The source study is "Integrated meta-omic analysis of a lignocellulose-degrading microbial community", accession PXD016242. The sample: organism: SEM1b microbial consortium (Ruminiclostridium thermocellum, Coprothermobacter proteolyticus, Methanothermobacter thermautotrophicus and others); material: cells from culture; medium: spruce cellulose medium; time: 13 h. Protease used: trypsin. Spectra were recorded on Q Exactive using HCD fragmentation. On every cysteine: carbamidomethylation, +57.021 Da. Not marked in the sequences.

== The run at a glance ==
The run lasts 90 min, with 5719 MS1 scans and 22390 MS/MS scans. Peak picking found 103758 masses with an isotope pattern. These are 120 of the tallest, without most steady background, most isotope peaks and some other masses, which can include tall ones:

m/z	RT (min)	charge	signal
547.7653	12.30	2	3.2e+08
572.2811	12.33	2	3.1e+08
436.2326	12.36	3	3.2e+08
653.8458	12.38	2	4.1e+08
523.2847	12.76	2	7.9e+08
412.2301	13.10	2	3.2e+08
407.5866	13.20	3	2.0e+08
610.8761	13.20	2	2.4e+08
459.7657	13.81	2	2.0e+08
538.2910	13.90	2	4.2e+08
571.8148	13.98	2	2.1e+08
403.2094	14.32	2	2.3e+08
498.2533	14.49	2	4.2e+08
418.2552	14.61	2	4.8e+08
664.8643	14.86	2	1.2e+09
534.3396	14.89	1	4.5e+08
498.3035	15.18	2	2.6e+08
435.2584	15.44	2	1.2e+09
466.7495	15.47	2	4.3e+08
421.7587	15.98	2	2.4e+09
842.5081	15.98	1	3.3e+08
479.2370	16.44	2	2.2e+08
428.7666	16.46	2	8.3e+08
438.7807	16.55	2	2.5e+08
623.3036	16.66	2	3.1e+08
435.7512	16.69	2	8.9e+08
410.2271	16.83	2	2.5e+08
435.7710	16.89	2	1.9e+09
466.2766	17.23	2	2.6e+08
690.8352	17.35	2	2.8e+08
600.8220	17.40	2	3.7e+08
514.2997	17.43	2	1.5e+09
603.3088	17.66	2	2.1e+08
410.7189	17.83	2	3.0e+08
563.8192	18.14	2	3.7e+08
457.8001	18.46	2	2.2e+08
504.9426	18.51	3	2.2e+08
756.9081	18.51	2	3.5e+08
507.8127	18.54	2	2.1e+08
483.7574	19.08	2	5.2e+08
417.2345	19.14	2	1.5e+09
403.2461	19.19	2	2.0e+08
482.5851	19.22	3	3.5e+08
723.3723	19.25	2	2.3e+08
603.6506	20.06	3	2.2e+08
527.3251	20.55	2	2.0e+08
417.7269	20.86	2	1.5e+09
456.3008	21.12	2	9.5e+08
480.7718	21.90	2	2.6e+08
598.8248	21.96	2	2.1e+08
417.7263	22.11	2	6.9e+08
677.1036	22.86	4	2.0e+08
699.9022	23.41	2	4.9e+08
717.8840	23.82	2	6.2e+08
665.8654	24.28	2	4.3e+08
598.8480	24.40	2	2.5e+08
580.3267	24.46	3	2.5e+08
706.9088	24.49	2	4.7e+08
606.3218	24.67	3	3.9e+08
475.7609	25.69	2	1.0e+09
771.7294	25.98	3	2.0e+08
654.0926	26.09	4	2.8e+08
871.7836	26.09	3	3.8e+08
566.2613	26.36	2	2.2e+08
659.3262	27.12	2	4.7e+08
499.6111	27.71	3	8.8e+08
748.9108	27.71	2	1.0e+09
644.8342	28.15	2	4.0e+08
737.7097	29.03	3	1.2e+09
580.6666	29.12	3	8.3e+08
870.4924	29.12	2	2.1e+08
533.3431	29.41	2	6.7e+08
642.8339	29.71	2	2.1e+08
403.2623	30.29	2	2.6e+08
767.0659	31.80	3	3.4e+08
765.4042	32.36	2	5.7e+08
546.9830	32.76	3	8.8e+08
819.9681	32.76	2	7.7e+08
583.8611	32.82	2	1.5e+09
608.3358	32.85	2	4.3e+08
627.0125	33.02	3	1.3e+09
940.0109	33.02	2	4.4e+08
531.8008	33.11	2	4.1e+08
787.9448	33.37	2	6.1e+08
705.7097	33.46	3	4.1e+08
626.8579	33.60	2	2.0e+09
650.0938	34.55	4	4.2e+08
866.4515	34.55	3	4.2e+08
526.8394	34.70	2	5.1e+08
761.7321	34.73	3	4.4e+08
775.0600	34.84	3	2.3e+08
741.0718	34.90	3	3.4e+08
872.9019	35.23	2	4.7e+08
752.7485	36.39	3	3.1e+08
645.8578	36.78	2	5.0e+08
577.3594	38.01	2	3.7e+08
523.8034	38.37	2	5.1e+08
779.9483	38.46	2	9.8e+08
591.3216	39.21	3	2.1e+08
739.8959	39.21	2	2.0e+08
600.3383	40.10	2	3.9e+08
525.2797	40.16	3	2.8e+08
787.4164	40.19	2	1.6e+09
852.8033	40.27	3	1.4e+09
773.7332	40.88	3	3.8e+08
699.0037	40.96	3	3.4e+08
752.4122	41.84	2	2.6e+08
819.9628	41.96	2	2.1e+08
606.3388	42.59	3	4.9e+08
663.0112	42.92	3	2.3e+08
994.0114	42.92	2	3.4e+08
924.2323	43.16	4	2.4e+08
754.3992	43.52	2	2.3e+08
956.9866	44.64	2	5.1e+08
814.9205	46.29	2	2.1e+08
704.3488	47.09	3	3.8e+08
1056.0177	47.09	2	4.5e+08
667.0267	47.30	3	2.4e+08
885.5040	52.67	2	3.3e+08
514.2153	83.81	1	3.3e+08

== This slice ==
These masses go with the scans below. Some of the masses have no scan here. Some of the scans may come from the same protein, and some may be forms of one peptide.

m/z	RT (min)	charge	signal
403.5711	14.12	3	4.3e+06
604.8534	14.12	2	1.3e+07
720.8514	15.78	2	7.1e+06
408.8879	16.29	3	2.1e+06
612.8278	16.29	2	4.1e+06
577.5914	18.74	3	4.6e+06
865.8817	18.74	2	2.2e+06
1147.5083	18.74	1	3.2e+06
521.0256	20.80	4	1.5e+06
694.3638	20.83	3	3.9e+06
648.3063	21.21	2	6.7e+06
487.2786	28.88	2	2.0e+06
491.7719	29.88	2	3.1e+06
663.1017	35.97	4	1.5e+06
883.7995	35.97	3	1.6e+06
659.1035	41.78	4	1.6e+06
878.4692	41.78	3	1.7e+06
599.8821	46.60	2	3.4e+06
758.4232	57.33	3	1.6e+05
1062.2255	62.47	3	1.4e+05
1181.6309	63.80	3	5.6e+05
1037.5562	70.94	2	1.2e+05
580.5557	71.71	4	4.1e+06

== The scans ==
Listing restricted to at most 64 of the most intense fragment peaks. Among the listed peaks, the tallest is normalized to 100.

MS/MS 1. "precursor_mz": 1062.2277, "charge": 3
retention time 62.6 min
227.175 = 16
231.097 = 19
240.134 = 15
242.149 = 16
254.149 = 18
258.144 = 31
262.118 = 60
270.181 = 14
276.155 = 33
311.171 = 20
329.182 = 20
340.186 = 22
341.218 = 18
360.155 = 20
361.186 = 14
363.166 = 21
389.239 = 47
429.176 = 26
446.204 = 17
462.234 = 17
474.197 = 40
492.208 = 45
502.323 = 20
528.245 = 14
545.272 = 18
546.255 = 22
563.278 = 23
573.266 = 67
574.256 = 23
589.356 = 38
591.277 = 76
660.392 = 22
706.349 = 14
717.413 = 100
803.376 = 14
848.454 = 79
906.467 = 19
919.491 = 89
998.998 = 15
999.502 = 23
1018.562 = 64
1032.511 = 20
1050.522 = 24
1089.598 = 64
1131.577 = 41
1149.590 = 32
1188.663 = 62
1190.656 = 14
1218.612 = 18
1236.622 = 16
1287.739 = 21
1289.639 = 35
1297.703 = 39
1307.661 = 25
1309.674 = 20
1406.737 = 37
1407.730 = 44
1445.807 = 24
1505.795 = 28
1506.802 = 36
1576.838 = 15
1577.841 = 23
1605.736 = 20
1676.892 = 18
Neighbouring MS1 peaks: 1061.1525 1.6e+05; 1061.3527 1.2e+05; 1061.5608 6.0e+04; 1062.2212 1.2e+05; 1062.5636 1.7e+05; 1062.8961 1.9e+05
Annotated peaks: 227.175 = int II | 231.097 = b2 | 242.149 = int AVA | 254.149 = int PVG | 258.144 = y2-H2O | 262.118 = int FN | 270.181 = int VGL | 276.155 = y2 | 311.171 = int NVP | 329.182 = int GASI | 341.218 = int AVVA | 360.155 = b3-H2O | 361.186 = int FNV | 363.166 = int TFN | 389.239 = y3 | 462.234 = int TFNV | 474.197 = b4-H2O | 492.208 = b4 | 502.323 = y4 | 563.278 = a5 | 573.266 = b5-H2O | 574.256 = b5-NH3 | 589.356 = y5 | 591.277 = b5 | 660.392 = y6 | 717.413 = y7 | 848.454 = y8 | 919.491 = y9 | 998.998 = b20^2 | 999.502 = b20^2 isotope | 1018.562 = y10 | 1089.598 = y11 | 1188.663 = y12 | 1287.739 = y13 | 1297.703 = y27^2 | 1445.807 = y15
Peptide matches:
* ETFNVPVGLSDHSLGSVSAVVAVAMGASIIEK 99%
Protein: Pseudaminic acid synthase (Cthe_2229, A3DHK2, Acetivibrio thermocellus)

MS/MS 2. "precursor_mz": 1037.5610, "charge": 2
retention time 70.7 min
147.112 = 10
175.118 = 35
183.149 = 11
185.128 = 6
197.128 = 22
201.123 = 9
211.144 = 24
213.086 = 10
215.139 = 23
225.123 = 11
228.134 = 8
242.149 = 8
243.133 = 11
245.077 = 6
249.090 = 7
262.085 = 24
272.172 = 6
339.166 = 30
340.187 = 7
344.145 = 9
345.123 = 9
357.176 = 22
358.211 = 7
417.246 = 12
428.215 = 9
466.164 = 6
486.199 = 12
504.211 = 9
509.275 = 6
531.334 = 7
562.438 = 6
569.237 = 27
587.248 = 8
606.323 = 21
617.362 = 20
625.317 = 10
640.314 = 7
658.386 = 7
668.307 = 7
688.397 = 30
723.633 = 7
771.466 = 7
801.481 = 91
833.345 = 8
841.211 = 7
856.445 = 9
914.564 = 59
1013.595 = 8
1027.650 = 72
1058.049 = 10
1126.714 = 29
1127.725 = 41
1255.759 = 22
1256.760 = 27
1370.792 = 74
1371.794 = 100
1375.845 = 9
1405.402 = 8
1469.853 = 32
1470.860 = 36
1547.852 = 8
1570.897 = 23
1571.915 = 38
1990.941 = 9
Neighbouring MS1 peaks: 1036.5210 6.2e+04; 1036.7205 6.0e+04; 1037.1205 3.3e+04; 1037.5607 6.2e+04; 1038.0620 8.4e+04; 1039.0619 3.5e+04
Annotated peaks: 175.118 = y1 | 185.128 = int LA | 201.123 = int TV | 215.139 = a2 | 225.123 = b2-H2O | 228.134 = int LN | 243.133 = b2 | 245.077 = int DE | 249.090 = int M[Oxidation]T | 262.085 = int NM[Oxidation] | 339.166 = b3-H2O | 344.145 = int VDE | 357.176 = b3 | 417.246 = y3 | 486.199 = b4-H2O | 504.211 = b4 | 587.248 = b5-H2O | 617.362 = y5 | 688.397 = y6 | 801.481 = y7 | 914.564 = y8 | 1027.650 = y9 | 1126.714 = y10 | 1127.725 = y10 isotope | 1255.759 = y11 | 1256.760 = y11 isotope | 1370.792 = y12 | 1371.794 = y12 isotope | 1469.853 = y13 | 1470.860 = y13 isotope | 1570.897 = y14
Peptide matches:
* ELNM[Oxidation]TVDEVIILASIIER 99%
Protein: Endolytic murein transglycosylase (mltG, A3DE61, Acetivibrio thermocellus)

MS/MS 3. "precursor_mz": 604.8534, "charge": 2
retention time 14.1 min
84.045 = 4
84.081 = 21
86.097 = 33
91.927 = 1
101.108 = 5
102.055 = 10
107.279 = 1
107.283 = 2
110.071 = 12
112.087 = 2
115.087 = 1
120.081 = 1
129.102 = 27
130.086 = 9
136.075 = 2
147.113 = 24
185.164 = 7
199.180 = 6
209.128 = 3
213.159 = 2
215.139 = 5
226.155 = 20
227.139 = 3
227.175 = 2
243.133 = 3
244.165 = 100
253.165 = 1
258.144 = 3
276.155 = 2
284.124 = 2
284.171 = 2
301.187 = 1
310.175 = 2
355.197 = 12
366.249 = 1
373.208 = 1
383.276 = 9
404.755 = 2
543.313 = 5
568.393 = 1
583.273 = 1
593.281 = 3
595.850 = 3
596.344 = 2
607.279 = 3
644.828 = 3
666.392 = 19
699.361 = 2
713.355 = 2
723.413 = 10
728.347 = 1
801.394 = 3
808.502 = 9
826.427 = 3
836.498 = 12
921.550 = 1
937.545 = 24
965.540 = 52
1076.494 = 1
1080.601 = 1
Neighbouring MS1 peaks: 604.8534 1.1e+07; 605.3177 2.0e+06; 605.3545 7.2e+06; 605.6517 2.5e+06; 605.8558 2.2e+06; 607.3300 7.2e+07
Annotated peaks: 84.045 = E-H2O immonium | 84.081 = K-NH3 immonium | 86.097 = L/I immonium | 101.108 = K immonium | 102.055 = E immonium | 112.087 = R-NH3 immonium | 129.102 = y1-H2O | 130.086 = y1-NH3 | 147.113 = y1 | 199.180 = a2 | 215.139 = int LE-CO | 226.155 = y2-H2O | 227.139 = y2-NH3 | 227.175 = b2 | 243.133 = int LE | 244.165 = y2 | 284.124 = int PAD | 355.197 = y3-H2O | 366.249 = b3-NH3 | 373.208 = y3 | 383.276 = b3 | 543.313 = y5 | 583.273 = int PADGLE | 595.850 = prec-H2O^2 | 596.344 = prec-NH3^2 | 666.392 = b6 | 723.413 = b7 | 808.502 = a8 | 826.427 = y8 | 836.498 = b8 | 937.545 = a9 | 965.540 = b9
Peptide matches:
* IIRPADGLEPK 99%
Protein: Pseudaminic acid synthase (Cthe_2229, A3DHK2, Acetivibrio thermocellus)

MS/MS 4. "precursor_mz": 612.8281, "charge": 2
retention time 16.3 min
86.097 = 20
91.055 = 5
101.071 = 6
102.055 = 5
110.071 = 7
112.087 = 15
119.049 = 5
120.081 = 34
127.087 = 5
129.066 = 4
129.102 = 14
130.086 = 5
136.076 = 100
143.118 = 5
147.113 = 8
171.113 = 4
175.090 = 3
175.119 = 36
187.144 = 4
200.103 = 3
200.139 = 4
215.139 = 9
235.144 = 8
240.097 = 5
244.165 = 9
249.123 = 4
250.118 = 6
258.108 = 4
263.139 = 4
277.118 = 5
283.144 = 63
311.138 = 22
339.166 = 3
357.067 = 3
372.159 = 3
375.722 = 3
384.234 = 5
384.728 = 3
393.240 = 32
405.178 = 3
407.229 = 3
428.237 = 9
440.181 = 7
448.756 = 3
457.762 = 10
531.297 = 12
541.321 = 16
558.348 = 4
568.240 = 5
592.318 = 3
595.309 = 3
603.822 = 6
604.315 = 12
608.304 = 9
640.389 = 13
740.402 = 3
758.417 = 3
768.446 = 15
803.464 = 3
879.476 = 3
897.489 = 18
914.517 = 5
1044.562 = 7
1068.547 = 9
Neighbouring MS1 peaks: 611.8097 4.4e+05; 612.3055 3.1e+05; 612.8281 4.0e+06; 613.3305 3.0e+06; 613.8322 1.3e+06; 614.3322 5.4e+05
Annotated peaks: 86.097 = L/I immonium | 101.071 = Q immonium | 102.055 = E immonium | 112.087 = R-NH3 immonium | 120.081 = F immonium | 136.076 = Y immonium | 175.119 = y1 | 240.097 = int EQ-H2O | 249.123 = int FE-CO | 258.108 = int EQ | 277.118 = int FE | 283.144 = a2 | 311.138 = b2 | 384.234 = int LNR | 384.728 = y6-NH3^2 | 393.240 = y6^2 | 405.178 = int FEQ | 428.237 = y3-NH3 | 440.181 = b3 | 448.756 = y7-H2O^2 | 457.762 = y7^2 | 531.297 = y8^2 | 541.321 = y4-NH3 | 558.348 = y4 | 568.240 = b4 | 603.822 = prec-H2O^2 | 604.315 = prec-NH3^2 | 640.389 = y5-NH3 | 768.446 = y6-NH3 | 897.489 = y7-NH3 | 914.517 = y7 | 1044.562 = y8-NH3
Peptide matches:
* YFEQVLNRR 99%
Protein: Pseudaminic acid synthase (Cthe_2229, A3DHK2, Acetivibrio thermocellus)

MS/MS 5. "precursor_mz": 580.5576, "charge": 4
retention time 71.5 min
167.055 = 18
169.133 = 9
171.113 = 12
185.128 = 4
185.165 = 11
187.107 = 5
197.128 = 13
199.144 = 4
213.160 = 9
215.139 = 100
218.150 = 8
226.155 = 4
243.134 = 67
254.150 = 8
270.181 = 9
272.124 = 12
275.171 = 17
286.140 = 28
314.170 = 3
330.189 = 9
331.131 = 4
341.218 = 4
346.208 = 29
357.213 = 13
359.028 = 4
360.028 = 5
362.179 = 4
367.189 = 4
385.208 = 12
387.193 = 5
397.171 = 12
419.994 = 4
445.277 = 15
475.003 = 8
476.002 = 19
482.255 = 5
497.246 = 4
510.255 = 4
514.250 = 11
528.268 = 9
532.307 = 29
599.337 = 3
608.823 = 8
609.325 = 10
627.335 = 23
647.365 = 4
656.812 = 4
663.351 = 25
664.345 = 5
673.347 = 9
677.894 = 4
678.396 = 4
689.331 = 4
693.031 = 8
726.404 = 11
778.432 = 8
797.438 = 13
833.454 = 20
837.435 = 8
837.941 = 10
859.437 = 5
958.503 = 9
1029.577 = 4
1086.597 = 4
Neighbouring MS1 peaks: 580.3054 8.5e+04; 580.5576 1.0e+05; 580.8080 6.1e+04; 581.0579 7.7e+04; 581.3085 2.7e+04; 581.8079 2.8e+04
Annotated peaks: none
Peptide matches: not identified

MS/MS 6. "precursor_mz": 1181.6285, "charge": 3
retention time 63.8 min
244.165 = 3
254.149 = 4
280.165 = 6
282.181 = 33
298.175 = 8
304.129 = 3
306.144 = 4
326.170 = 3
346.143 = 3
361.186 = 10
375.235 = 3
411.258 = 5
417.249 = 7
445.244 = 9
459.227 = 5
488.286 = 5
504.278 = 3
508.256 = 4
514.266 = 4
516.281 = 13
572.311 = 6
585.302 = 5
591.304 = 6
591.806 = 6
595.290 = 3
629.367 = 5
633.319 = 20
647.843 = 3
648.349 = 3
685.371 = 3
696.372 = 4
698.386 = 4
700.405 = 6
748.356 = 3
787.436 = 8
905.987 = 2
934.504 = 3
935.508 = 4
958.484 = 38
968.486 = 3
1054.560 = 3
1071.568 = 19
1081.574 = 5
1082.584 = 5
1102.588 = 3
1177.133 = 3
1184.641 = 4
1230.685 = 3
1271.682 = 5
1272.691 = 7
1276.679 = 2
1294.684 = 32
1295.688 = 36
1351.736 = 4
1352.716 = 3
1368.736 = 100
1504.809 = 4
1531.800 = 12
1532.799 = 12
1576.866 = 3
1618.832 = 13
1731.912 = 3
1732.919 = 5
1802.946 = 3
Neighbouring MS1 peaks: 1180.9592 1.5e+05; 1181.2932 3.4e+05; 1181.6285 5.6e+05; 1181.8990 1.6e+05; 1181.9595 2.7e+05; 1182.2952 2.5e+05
Annotated peaks: none
Peptide matches: not identified

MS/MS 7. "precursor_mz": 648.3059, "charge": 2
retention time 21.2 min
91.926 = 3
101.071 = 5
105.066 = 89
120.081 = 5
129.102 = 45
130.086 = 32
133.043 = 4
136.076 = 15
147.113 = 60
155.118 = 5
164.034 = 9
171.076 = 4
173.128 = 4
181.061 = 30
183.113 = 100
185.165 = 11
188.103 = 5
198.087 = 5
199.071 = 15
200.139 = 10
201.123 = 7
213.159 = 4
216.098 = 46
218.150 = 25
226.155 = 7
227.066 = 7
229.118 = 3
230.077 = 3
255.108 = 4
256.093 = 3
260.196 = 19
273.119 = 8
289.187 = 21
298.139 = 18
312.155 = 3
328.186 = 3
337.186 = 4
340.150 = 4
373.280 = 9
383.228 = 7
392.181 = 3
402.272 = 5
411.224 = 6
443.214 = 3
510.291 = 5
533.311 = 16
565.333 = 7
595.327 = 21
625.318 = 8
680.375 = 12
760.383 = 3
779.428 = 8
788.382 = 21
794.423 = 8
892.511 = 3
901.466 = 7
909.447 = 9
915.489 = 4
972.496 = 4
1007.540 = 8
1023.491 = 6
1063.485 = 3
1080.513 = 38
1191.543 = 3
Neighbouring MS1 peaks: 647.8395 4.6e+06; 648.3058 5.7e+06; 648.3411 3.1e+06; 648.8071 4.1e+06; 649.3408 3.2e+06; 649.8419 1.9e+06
Annotated peaks: 101.071 = Q immonium | 120.081 = F immonium | 129.102 = y1-H2O | 130.086 = y1-NH3 | 133.043 = C(cam) immonium | 147.113 = y1 | 188.103 = a2 | 198.087 = b2-H2O | 199.071 = b2-NH3 | 216.098 = b2 | 255.108 = b3-H2O | 256.093 = b3-NH3 | 260.196 = y2 | 273.119 = b3 | 373.280 = y3 | 533.311 = y4 | 680.375 = y5 | 794.423 = y6 | 909.447 = y7 | 1023.491 = y8 | 1063.485 = y9-NH3 | 1080.513 = y9 | 1191.543 = y10-NH3
Peptide matches:
* SQGNDNFCLLK 99%
Protein: Pseudaminic acid synthase (Cthe_2229, A3DHK2, Acetivibrio thermocellus)

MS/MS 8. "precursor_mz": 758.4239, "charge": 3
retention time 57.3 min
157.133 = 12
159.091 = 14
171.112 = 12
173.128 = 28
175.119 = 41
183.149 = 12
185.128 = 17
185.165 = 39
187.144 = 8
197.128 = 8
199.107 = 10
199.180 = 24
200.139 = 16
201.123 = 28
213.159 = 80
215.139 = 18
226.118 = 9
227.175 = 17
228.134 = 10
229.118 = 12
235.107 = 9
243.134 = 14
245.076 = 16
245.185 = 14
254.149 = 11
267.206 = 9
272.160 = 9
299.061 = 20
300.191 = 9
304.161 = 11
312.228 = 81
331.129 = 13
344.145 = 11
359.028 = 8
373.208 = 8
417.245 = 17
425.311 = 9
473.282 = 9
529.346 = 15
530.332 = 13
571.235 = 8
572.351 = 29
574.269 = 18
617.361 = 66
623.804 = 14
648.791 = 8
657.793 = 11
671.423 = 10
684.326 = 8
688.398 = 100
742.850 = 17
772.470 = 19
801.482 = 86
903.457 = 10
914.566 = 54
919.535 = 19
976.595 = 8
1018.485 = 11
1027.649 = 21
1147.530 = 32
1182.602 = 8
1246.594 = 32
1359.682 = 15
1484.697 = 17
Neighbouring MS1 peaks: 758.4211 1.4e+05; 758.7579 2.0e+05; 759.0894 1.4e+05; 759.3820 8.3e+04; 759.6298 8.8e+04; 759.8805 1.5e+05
Relative to scan 2, this peptide measures about 199.14 Da heavier. Shared peaks include scan 2's y1, y3, y5, y6, y7, y8 and y9.
Annotated peaks: 157.133 = int LA-CO | 173.128 = int TV-CO | 175.119 = y1 | 185.128 = int LA | 185.165 = int VI-CO | 199.180 = int II-CO | 200.139 = b2 | 201.123 = int TV | 213.159 = int VI | 215.139 = int EL-CO | 227.175 = int II | 228.134 = int LN | 229.118 = int EV | 243.134 = int EL | 245.076 = int DE | 254.149 = int LAS-H2O | 272.160 = int LAS | 304.161 = y2 | 344.145 = int VDE | 417.245 = y3 | 530.332 = y4 | 574.269 = b10^2 | 617.361 = y5 | 623.804 = b11^2 | 688.398 = y6 | 801.482 = y7 | 903.457 = b8 | 914.566 = y8 | 1018.485 = b9 | 1027.649 = y9 | 1147.530 = b10 | 1182.602 = b11-CH4SO | 1246.594 = b11 | 1359.682 = b12
Peptide matches:
* AKELNM[Oxidation]TVDEVIILASIIER 90%
Protein: Endolytic murein transglycosylase (mltG, A3DE61, Acetivibrio thermocellus)

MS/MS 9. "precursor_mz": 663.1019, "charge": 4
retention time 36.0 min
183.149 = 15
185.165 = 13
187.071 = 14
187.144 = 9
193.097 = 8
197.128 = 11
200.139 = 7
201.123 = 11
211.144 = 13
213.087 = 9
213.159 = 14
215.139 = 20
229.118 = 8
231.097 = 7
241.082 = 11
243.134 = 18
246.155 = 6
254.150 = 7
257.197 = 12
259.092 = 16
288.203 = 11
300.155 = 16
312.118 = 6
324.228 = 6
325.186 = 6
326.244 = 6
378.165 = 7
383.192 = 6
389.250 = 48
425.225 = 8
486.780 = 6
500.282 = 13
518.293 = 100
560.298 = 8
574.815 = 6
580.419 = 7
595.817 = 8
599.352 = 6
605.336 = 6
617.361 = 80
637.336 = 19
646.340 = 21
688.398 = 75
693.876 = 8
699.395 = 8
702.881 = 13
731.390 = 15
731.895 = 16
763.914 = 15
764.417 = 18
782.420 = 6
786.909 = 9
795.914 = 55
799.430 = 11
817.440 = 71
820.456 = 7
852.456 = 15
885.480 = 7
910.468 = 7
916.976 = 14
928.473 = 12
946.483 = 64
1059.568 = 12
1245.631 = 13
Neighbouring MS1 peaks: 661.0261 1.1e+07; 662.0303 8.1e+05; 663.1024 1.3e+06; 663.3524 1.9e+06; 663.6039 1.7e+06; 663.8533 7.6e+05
Annotated peaks: 183.149 = int PI-CO | 187.071 = int GE | 187.144 = int TL-CO | 197.128 = int TL-H2O | 201.123 = int VE-CO | 211.144 = int PI | 213.087 = int ET-H2O | 215.139 = int TL | 229.118 = int VE | 231.097 = int ET | 241.082 = int EE-H2O | 243.134 = int EI | 257.197 = b2 | 259.092 = int EE | 288.203 = y2 | 300.155 = int LGE | 324.228 = int PII | 389.250 = y3 | 486.780 = b9^2 | 500.282 = y4-H2O | 518.293 = y4 | 560.298 = b10^2 | 580.419 = b5 | 595.817 = b11^2 | 599.352 = y5-H2O | 617.361 = y5 | 637.336 = b12-H2O^2 | 646.340 = b12^2 | 688.398 = y6 | 693.876 = b13-H2O^2 | 702.881 = b13^2 | 731.390 = b14^2 | 731.895 = b14^2 isotope | 786.909 = b15-H2O^2 | 795.914 = b15^2 | 799.430 = y7-H2O | 817.440 = y7 | 852.456 = b16^2 | 916.976 = b17^2 | 928.473 = y8-H2O | 946.483 = y8 | 1059.568 = y9 | 1245.631 = y11
Peptide matches:
* KKPIIM[Oxidation]STGM[Oxidation]ATLGEIEEAVETIR 99%
Protein: Pseudaminic acid synthase (Cthe_2229, A3DHK2, Acetivibrio thermocellus)

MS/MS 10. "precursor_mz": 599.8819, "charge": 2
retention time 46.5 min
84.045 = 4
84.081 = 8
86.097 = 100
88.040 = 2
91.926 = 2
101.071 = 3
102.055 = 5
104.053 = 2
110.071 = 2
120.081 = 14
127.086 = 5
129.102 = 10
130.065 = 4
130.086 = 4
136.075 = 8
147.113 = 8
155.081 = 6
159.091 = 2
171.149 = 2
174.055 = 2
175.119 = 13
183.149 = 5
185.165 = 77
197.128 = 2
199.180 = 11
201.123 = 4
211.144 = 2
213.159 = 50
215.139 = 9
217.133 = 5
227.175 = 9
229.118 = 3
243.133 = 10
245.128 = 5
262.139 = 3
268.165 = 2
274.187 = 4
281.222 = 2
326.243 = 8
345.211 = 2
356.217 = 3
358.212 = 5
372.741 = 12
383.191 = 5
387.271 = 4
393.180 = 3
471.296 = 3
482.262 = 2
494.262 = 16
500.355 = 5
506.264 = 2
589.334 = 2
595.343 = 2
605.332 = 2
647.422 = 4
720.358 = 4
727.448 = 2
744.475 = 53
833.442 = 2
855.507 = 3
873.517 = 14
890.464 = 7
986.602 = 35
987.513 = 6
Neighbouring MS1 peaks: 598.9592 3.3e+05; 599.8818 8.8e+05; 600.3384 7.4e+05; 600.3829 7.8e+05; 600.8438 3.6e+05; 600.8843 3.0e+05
Annotated peaks: 84.045 = E-H2O immonium | 86.097 = L/I immonium | 102.055 = E immonium | 120.081 = F immonium | 175.119 = y1 | 185.165 = a2 | 199.180 = int IL-CO | 213.159 = b2 | 215.139 = int LE-CO | 217.133 = int PF-CO | 227.175 = int IL | 243.133 = int LE | 245.128 = int PF | 274.187 = y2 | 326.243 = b3 | 356.217 = int ILE | 358.212 = int PFL | 372.741 = y6^2 | 387.271 = y3 | 471.296 = int PFLI | 500.355 = y4 | 647.422 = y5 | 727.448 = y6-NH3 | 744.475 = y6 | 855.507 = y7-H2O | 873.517 = y7 | 986.602 = y8
Peptide matches:
* VILEPFLIVR 99%
Protein: HTH-type transcriptional regulator DegA (degA, L7VR20, Thermoclostridium stercorarium)
Probably co-isolated: VLPGIDVLMDK/2 at m/z 600.34, with 147.113 = y1 | 262.139 = y2 | 393.180 = y3 | 506.264 = y4 | 595.343 = b6 | 605.332 = y5 | 720.358 = y6 | 833.442 = y7 | 890.464 = y8 | 987.513 = y9

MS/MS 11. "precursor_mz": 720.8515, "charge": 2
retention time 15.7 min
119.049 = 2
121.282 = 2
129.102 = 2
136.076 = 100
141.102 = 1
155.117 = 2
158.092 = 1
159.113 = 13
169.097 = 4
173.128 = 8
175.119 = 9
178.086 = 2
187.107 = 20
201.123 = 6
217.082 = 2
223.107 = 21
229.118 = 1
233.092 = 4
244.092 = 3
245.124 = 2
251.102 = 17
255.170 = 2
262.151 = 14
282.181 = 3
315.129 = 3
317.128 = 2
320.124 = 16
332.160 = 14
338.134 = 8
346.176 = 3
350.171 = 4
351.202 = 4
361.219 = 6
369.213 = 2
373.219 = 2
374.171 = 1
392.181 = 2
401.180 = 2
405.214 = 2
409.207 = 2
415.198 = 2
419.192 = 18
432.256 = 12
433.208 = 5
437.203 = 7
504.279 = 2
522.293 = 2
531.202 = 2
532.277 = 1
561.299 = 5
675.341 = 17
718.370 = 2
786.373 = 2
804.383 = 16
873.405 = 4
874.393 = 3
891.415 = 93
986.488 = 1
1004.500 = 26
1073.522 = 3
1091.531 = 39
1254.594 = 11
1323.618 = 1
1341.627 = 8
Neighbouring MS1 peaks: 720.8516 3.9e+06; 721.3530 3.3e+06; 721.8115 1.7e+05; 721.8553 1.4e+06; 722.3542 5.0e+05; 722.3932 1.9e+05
Annotated peaks: 136.076 = Y immonium | 158.092 = y1-NH3 | 159.113 = a2 | 169.097 = b2-H2O | 173.128 = int SI-CO | 175.119 = y1 | 187.107 = b2 | 201.123 = int SI | 217.082 = int SE | 223.107 = int SY-CO | 233.092 = int SY-H2O | 244.092 = int EN | 245.124 = y2-NH3 | 251.102 = int SY | 262.151 = y2 | 315.129 = int NEA | 320.124 = int SYS-H2O | 332.160 = b3-H2O | 338.134 = int SYS | 350.171 = b3 | 361.219 = y3 | 409.207 = a4 | 419.192 = b4-H2O | 432.256 = y4 | 437.203 = b4 | 532.277 = b5-H2O | 561.299 = y5 | 675.341 = y6 | 786.373 = y7-H2O | 804.383 = y7 | 873.405 = y8-H2O | 874.393 = y8-NH3 | 891.415 = y8 | 986.488 = y9-H2O | 1004.500 = y9 | 1073.522 = y10-H2O | 1091.531 = y10 | 1254.594 = y11 | 1323.618 = y12-H2O | 1341.627 = y12
Peptide matches:
* VSYSISENEAVSR 99%
Protein: Pseudaminic acid synthase (Cthe_2229, A3DHK2, Acetivibrio thermocellus)

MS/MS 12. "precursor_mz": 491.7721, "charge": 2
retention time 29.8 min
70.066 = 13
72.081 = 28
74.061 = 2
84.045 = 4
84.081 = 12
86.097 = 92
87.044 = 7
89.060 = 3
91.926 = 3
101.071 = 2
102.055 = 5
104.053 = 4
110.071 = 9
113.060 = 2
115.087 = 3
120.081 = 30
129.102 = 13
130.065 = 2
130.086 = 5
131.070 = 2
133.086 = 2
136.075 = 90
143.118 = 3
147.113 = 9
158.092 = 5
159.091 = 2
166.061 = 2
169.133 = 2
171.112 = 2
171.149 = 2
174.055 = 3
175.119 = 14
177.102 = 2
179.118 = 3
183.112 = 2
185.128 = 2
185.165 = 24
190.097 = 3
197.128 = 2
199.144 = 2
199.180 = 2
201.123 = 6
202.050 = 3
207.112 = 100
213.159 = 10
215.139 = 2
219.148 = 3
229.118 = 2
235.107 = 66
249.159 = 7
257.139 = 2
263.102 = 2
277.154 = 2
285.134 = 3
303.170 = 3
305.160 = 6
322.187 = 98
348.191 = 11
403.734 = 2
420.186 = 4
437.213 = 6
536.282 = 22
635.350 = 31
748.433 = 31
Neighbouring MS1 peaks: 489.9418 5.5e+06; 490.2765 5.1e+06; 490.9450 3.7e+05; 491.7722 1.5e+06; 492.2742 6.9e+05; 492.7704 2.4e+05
Annotated peaks: 72.081 = V immonium | 86.097 = L/I immonium | 120.081 = F immonium | 136.075 = Y immonium | 158.092 = y1-NH3 | 171.149 = int VV-CO | 175.119 = y1 | 185.165 = int IV-CO | 199.144 = int VV | 207.112 = a2 | 213.159 = int IV | 235.107 = b2 | 249.159 = int YI-CO | 263.102 = int DF | 277.154 = int YI | 305.160 = y2-NH3 | 322.187 = y2 | 348.191 = b3 | 420.186 = y3-NH3 | 437.213 = y3 | 536.282 = y4 | 635.350 = y5 | 748.433 = y6
Peptide matches:
* AYIVVDFR 99%
Protein: Xaa-pro aminopeptidase 1 (pepP, L7VM18, Thermoclostridium stercorarium)

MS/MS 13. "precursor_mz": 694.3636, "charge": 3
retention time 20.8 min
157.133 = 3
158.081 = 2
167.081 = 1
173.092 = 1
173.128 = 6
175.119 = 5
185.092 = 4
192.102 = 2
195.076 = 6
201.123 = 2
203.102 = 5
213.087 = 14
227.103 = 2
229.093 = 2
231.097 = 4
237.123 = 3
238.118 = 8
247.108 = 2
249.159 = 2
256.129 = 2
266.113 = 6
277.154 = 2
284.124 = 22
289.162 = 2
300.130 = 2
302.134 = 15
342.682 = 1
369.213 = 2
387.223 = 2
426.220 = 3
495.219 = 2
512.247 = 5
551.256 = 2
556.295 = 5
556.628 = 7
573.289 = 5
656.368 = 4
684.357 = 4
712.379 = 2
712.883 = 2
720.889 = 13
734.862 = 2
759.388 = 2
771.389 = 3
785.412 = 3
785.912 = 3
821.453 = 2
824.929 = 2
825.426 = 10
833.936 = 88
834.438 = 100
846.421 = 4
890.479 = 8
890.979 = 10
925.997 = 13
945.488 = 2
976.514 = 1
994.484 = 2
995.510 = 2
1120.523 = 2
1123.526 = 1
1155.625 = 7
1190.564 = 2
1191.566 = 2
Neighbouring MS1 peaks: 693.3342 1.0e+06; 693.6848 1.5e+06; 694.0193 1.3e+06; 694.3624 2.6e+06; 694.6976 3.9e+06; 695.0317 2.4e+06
Annotated peaks: 173.092 = int TA | 175.119 = y1 | 203.102 = a2 | 213.087 = b2-H2O | 227.103 = int PE | 231.097 = b2 | 284.124 = b3-H2O | 289.162 = y2 | 302.134 = b3 | 387.223 = int IVSS | 426.220 = y3 | 512.247 = int PEER | 573.289 = y4 | 656.368 = y11^2 | 712.379 = y12-NH3^2 | 712.883 = y12-NH3^2 isotope | 720.889 = y12^2 | 759.388 = y6 | 785.412 = y13^2 | 785.912 = y13^2 isotope | 824.929 = y14-H2O^2 | 825.426 = y14-NH3^2 | 833.936 = y14^2 | 834.438 = y14^2 isotope | 846.421 = y7 | 890.479 = y15^2 | 890.979 = y15^2 isotope | 925.997 = y16^2 | 945.488 = y8 | 976.514 = y17^2 | 1155.625 = y10
Peptide matches:
* ETALPEERPIVSSVFHNR 99%
Protein: Endolytic murein transglycosylase (mltG, A3DE61, Acetivibrio thermocellus)

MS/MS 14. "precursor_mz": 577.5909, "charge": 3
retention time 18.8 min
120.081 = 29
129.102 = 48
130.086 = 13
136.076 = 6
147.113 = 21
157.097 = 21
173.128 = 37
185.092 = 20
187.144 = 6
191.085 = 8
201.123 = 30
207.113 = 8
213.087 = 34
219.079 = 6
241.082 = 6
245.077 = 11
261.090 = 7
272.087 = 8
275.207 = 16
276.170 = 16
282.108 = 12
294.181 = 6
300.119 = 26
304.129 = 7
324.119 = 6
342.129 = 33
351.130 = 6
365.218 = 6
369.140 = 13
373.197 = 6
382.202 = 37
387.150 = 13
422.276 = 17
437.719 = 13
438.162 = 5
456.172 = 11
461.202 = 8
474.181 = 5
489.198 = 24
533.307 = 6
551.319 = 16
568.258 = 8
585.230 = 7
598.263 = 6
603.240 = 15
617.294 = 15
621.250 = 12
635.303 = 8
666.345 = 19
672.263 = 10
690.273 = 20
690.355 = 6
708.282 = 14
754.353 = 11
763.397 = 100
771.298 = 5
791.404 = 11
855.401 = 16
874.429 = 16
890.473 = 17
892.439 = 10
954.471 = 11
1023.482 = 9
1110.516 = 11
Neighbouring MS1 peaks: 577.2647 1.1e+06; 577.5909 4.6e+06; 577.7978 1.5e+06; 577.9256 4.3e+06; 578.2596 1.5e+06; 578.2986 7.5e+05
Annotated peaks: 120.081 = F immonium | 129.102 = y1-H2O | 130.086 = y1-NH3 | 147.113 = y1 | 157.097 = a2 | 185.092 = b2 | 191.085 = int SM-CO | 213.087 = int PD | 219.079 = int SM | 245.077 = int DE | 261.090 = int ME | 275.207 = y2 | 276.170 = int FK | 282.108 = b3-H2O | 300.119 = b3 | 324.119 = int EPD-H2O | 342.129 = int EPD | 369.140 = b4-H2O | 373.197 = y6-H2O^2 | 382.202 = y6^2 | 387.150 = b4 | 422.276 = y3 | 437.719 = y7-H2O^2 | 456.172 = b5-H2O | 474.181 = b5 | 489.198 = int PDEF | 533.307 = y4-H2O | 551.319 = y4 | 603.240 = b6-H2O | 617.294 = int PDEFK | 621.250 = b6 | 666.345 = y5 | 690.273 = b7-H2O | 708.282 = b7 | 763.397 = y6 | 874.429 = y7-H2O | 892.439 = y7 | 1023.482 = y8 | 1110.516 = y9
Peptide matches:
* SPDSSFSMEPDEFKK 90%
* PSDSSFSMEPDEFKK 10%
Two adjacent residues could be the other way round.
Protein: Pseudaminic acid synthase (Cthe_2229, A3DHK2, Acetivibrio thermocellus)

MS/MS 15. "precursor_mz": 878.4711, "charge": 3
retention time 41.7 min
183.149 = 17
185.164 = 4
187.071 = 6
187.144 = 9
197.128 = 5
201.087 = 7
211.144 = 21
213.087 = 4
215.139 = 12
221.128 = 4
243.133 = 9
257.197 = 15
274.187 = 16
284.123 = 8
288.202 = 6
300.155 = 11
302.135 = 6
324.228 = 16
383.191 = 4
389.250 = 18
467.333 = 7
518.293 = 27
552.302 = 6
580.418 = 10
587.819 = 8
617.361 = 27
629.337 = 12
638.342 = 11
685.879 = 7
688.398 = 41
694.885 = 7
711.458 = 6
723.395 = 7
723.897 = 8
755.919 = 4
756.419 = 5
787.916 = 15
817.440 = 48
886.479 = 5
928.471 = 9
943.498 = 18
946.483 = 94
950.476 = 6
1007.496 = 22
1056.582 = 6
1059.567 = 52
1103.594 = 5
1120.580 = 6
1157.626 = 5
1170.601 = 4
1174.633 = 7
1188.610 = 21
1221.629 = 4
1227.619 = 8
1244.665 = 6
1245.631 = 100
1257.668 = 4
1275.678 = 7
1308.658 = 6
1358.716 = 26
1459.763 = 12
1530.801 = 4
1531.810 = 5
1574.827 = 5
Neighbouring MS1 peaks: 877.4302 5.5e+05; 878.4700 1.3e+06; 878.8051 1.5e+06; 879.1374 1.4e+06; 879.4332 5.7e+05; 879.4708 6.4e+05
Compared with scan 9, the neutral mass is about 15.99 Da lighter. Shared peaks include scan 9's y3, y4, y5, y6, y7, y8, y9 and y11. Moved by the same mass, divided by the ion's charge: that scan's b10^2 to 552.302, b11^2 to 587.819, b12^2 to 638.342, b13^2 to 694.885, b14^2 to 723.395.
Annotated peaks: 183.149 = int PI-CO | 187.071 = int GE | 187.144 = int TL-CO | 197.128 = int TL-H2O | 201.087 = int EA | 211.144 = int PI | 215.139 = int TL | 243.133 = int EI | 257.197 = b2 | 288.202 = y2 | 300.155 = int LGE | 324.228 = int PII | 389.250 = y3 | 467.333 = b4 | 518.293 = y4 | 552.302 = b10^2 | 580.418 = b5 | 587.819 = b11^2 | 617.361 = y5 | 629.337 = b12-H2O^2 | 638.342 = b12^2 | 685.879 = b13-H2O^2 | 688.398 = y6 | 694.885 = b13^2 | 711.458 = b6 | 723.395 = b14^2 | 723.897 = b14^2 isotope | 787.916 = b15^2 | 817.440 = y7 | 928.471 = y8-H2O | 946.483 = y8 | 1059.567 = y9 | 1103.594 = b10 | 1170.601 = y10-H2O | 1174.633 = b11 | 1188.610 = y10 | 1221.629 = b23-NH3^2 | 1227.619 = y11-H2O | 1245.631 = y11 | 1257.668 = b12-H2O | 1275.678 = b12 | 1358.716 = y12 | 1459.763 = y13 | 1530.801 = y14 | 1531.810 = y14 isotope | 1574.827 = b15
Peptide matches:
* KKPIIMSTGM[Oxidation]ATLGEIEEAVETIR 90%
* KKPIIM[Oxidation]STGMATLGEIEEAVETIR 10%
Same sequence; the site is what is uncertain.
Protein: Pseudaminic acid synthase (Cthe_2229, A3DHK2, Acetivibrio thermocellus)

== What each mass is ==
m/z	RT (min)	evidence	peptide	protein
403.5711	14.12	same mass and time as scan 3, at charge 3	IIRPADGLEPK	Pseudaminic acid synthase (A3DHK2)
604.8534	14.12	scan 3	IIRPADGLEPK	Pseudaminic acid synthase (A3DHK2)
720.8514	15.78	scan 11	VSYSISENEAVSR	Pseudaminic acid synthase (A3DHK2)
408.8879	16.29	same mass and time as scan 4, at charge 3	YFEQVLNRR	Pseudaminic acid synthase (A3DHK2)
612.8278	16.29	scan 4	YFEQVLNRR	Pseudaminic acid synthase (A3DHK2)
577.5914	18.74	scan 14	SPDSSFSMEPDEFKK	Pseudaminic acid synthase (A3DHK2)
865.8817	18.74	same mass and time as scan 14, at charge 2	SPDSSFSMEPDEFKK	Pseudaminic acid synthase (A3DHK2)
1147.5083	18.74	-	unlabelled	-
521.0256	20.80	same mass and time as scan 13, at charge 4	ETALPEERPIVSSVFHNR	mltG
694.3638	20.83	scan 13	ETALPEERPIVSSVFHNR	mltG
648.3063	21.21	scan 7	SQGNDNFCLLK	Pseudaminic acid synthase (A3DHK2)
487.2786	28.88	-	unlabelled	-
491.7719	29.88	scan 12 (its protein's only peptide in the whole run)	AYIVVDFR	pepP (rests on one peptide)
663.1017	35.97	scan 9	KKPIIM[Oxidation]STGM[Oxidation]ATLGEIEEAVETIR	Pseudaminic acid synthase (A3DHK2)
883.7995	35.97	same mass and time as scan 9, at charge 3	KKPIIM[Oxidation]STGM[Oxidation]ATLGEIEEAVETIR	Pseudaminic acid synthase (A3DHK2)
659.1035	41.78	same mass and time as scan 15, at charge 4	KKPIIMSTGM[Oxidation]ATLGEIEEAVETIR (site uncertain)	Pseudaminic acid synthase (A3DHK2)
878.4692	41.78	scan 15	KKPIIMSTGM[Oxidation]ATLGEIEEAVETIR (site uncertain)	Pseudaminic acid synthase (A3DHK2)
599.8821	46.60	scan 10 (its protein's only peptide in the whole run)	VILEPFLIVR	degA (rests on one peptide)
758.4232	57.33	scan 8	AKELNM[Oxidation]TVDEVIILASIIER	mltG
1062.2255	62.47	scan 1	ETFNVPVGLSDHSLGSVSAVVAVAMGASIIEK	Pseudaminic acid synthase (A3DHK2)
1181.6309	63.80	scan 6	unlabelled	-
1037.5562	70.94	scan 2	ELNM[Oxidation]TVDEVIILASIIER	mltG
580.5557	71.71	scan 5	unlabelled	-

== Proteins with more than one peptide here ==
- Scans 1, 3, 4, 7, 9, 11, 14 and 15: 7 peptides of Pseudaminic acid synthase (Cthe_2229, A3DHK2, Acetivibrio thermocellus). These scans cover residues 151-185, 207-238, 248-262, 277-289 and 314-333 of its 350 residues.
- Scans 2, 8 and 13: 3 peptides of Endolytic murein transglycosylase (mltG, A3DE61, Acetivibrio thermocellus). These scans cover residues 230-267 of its 373 residues.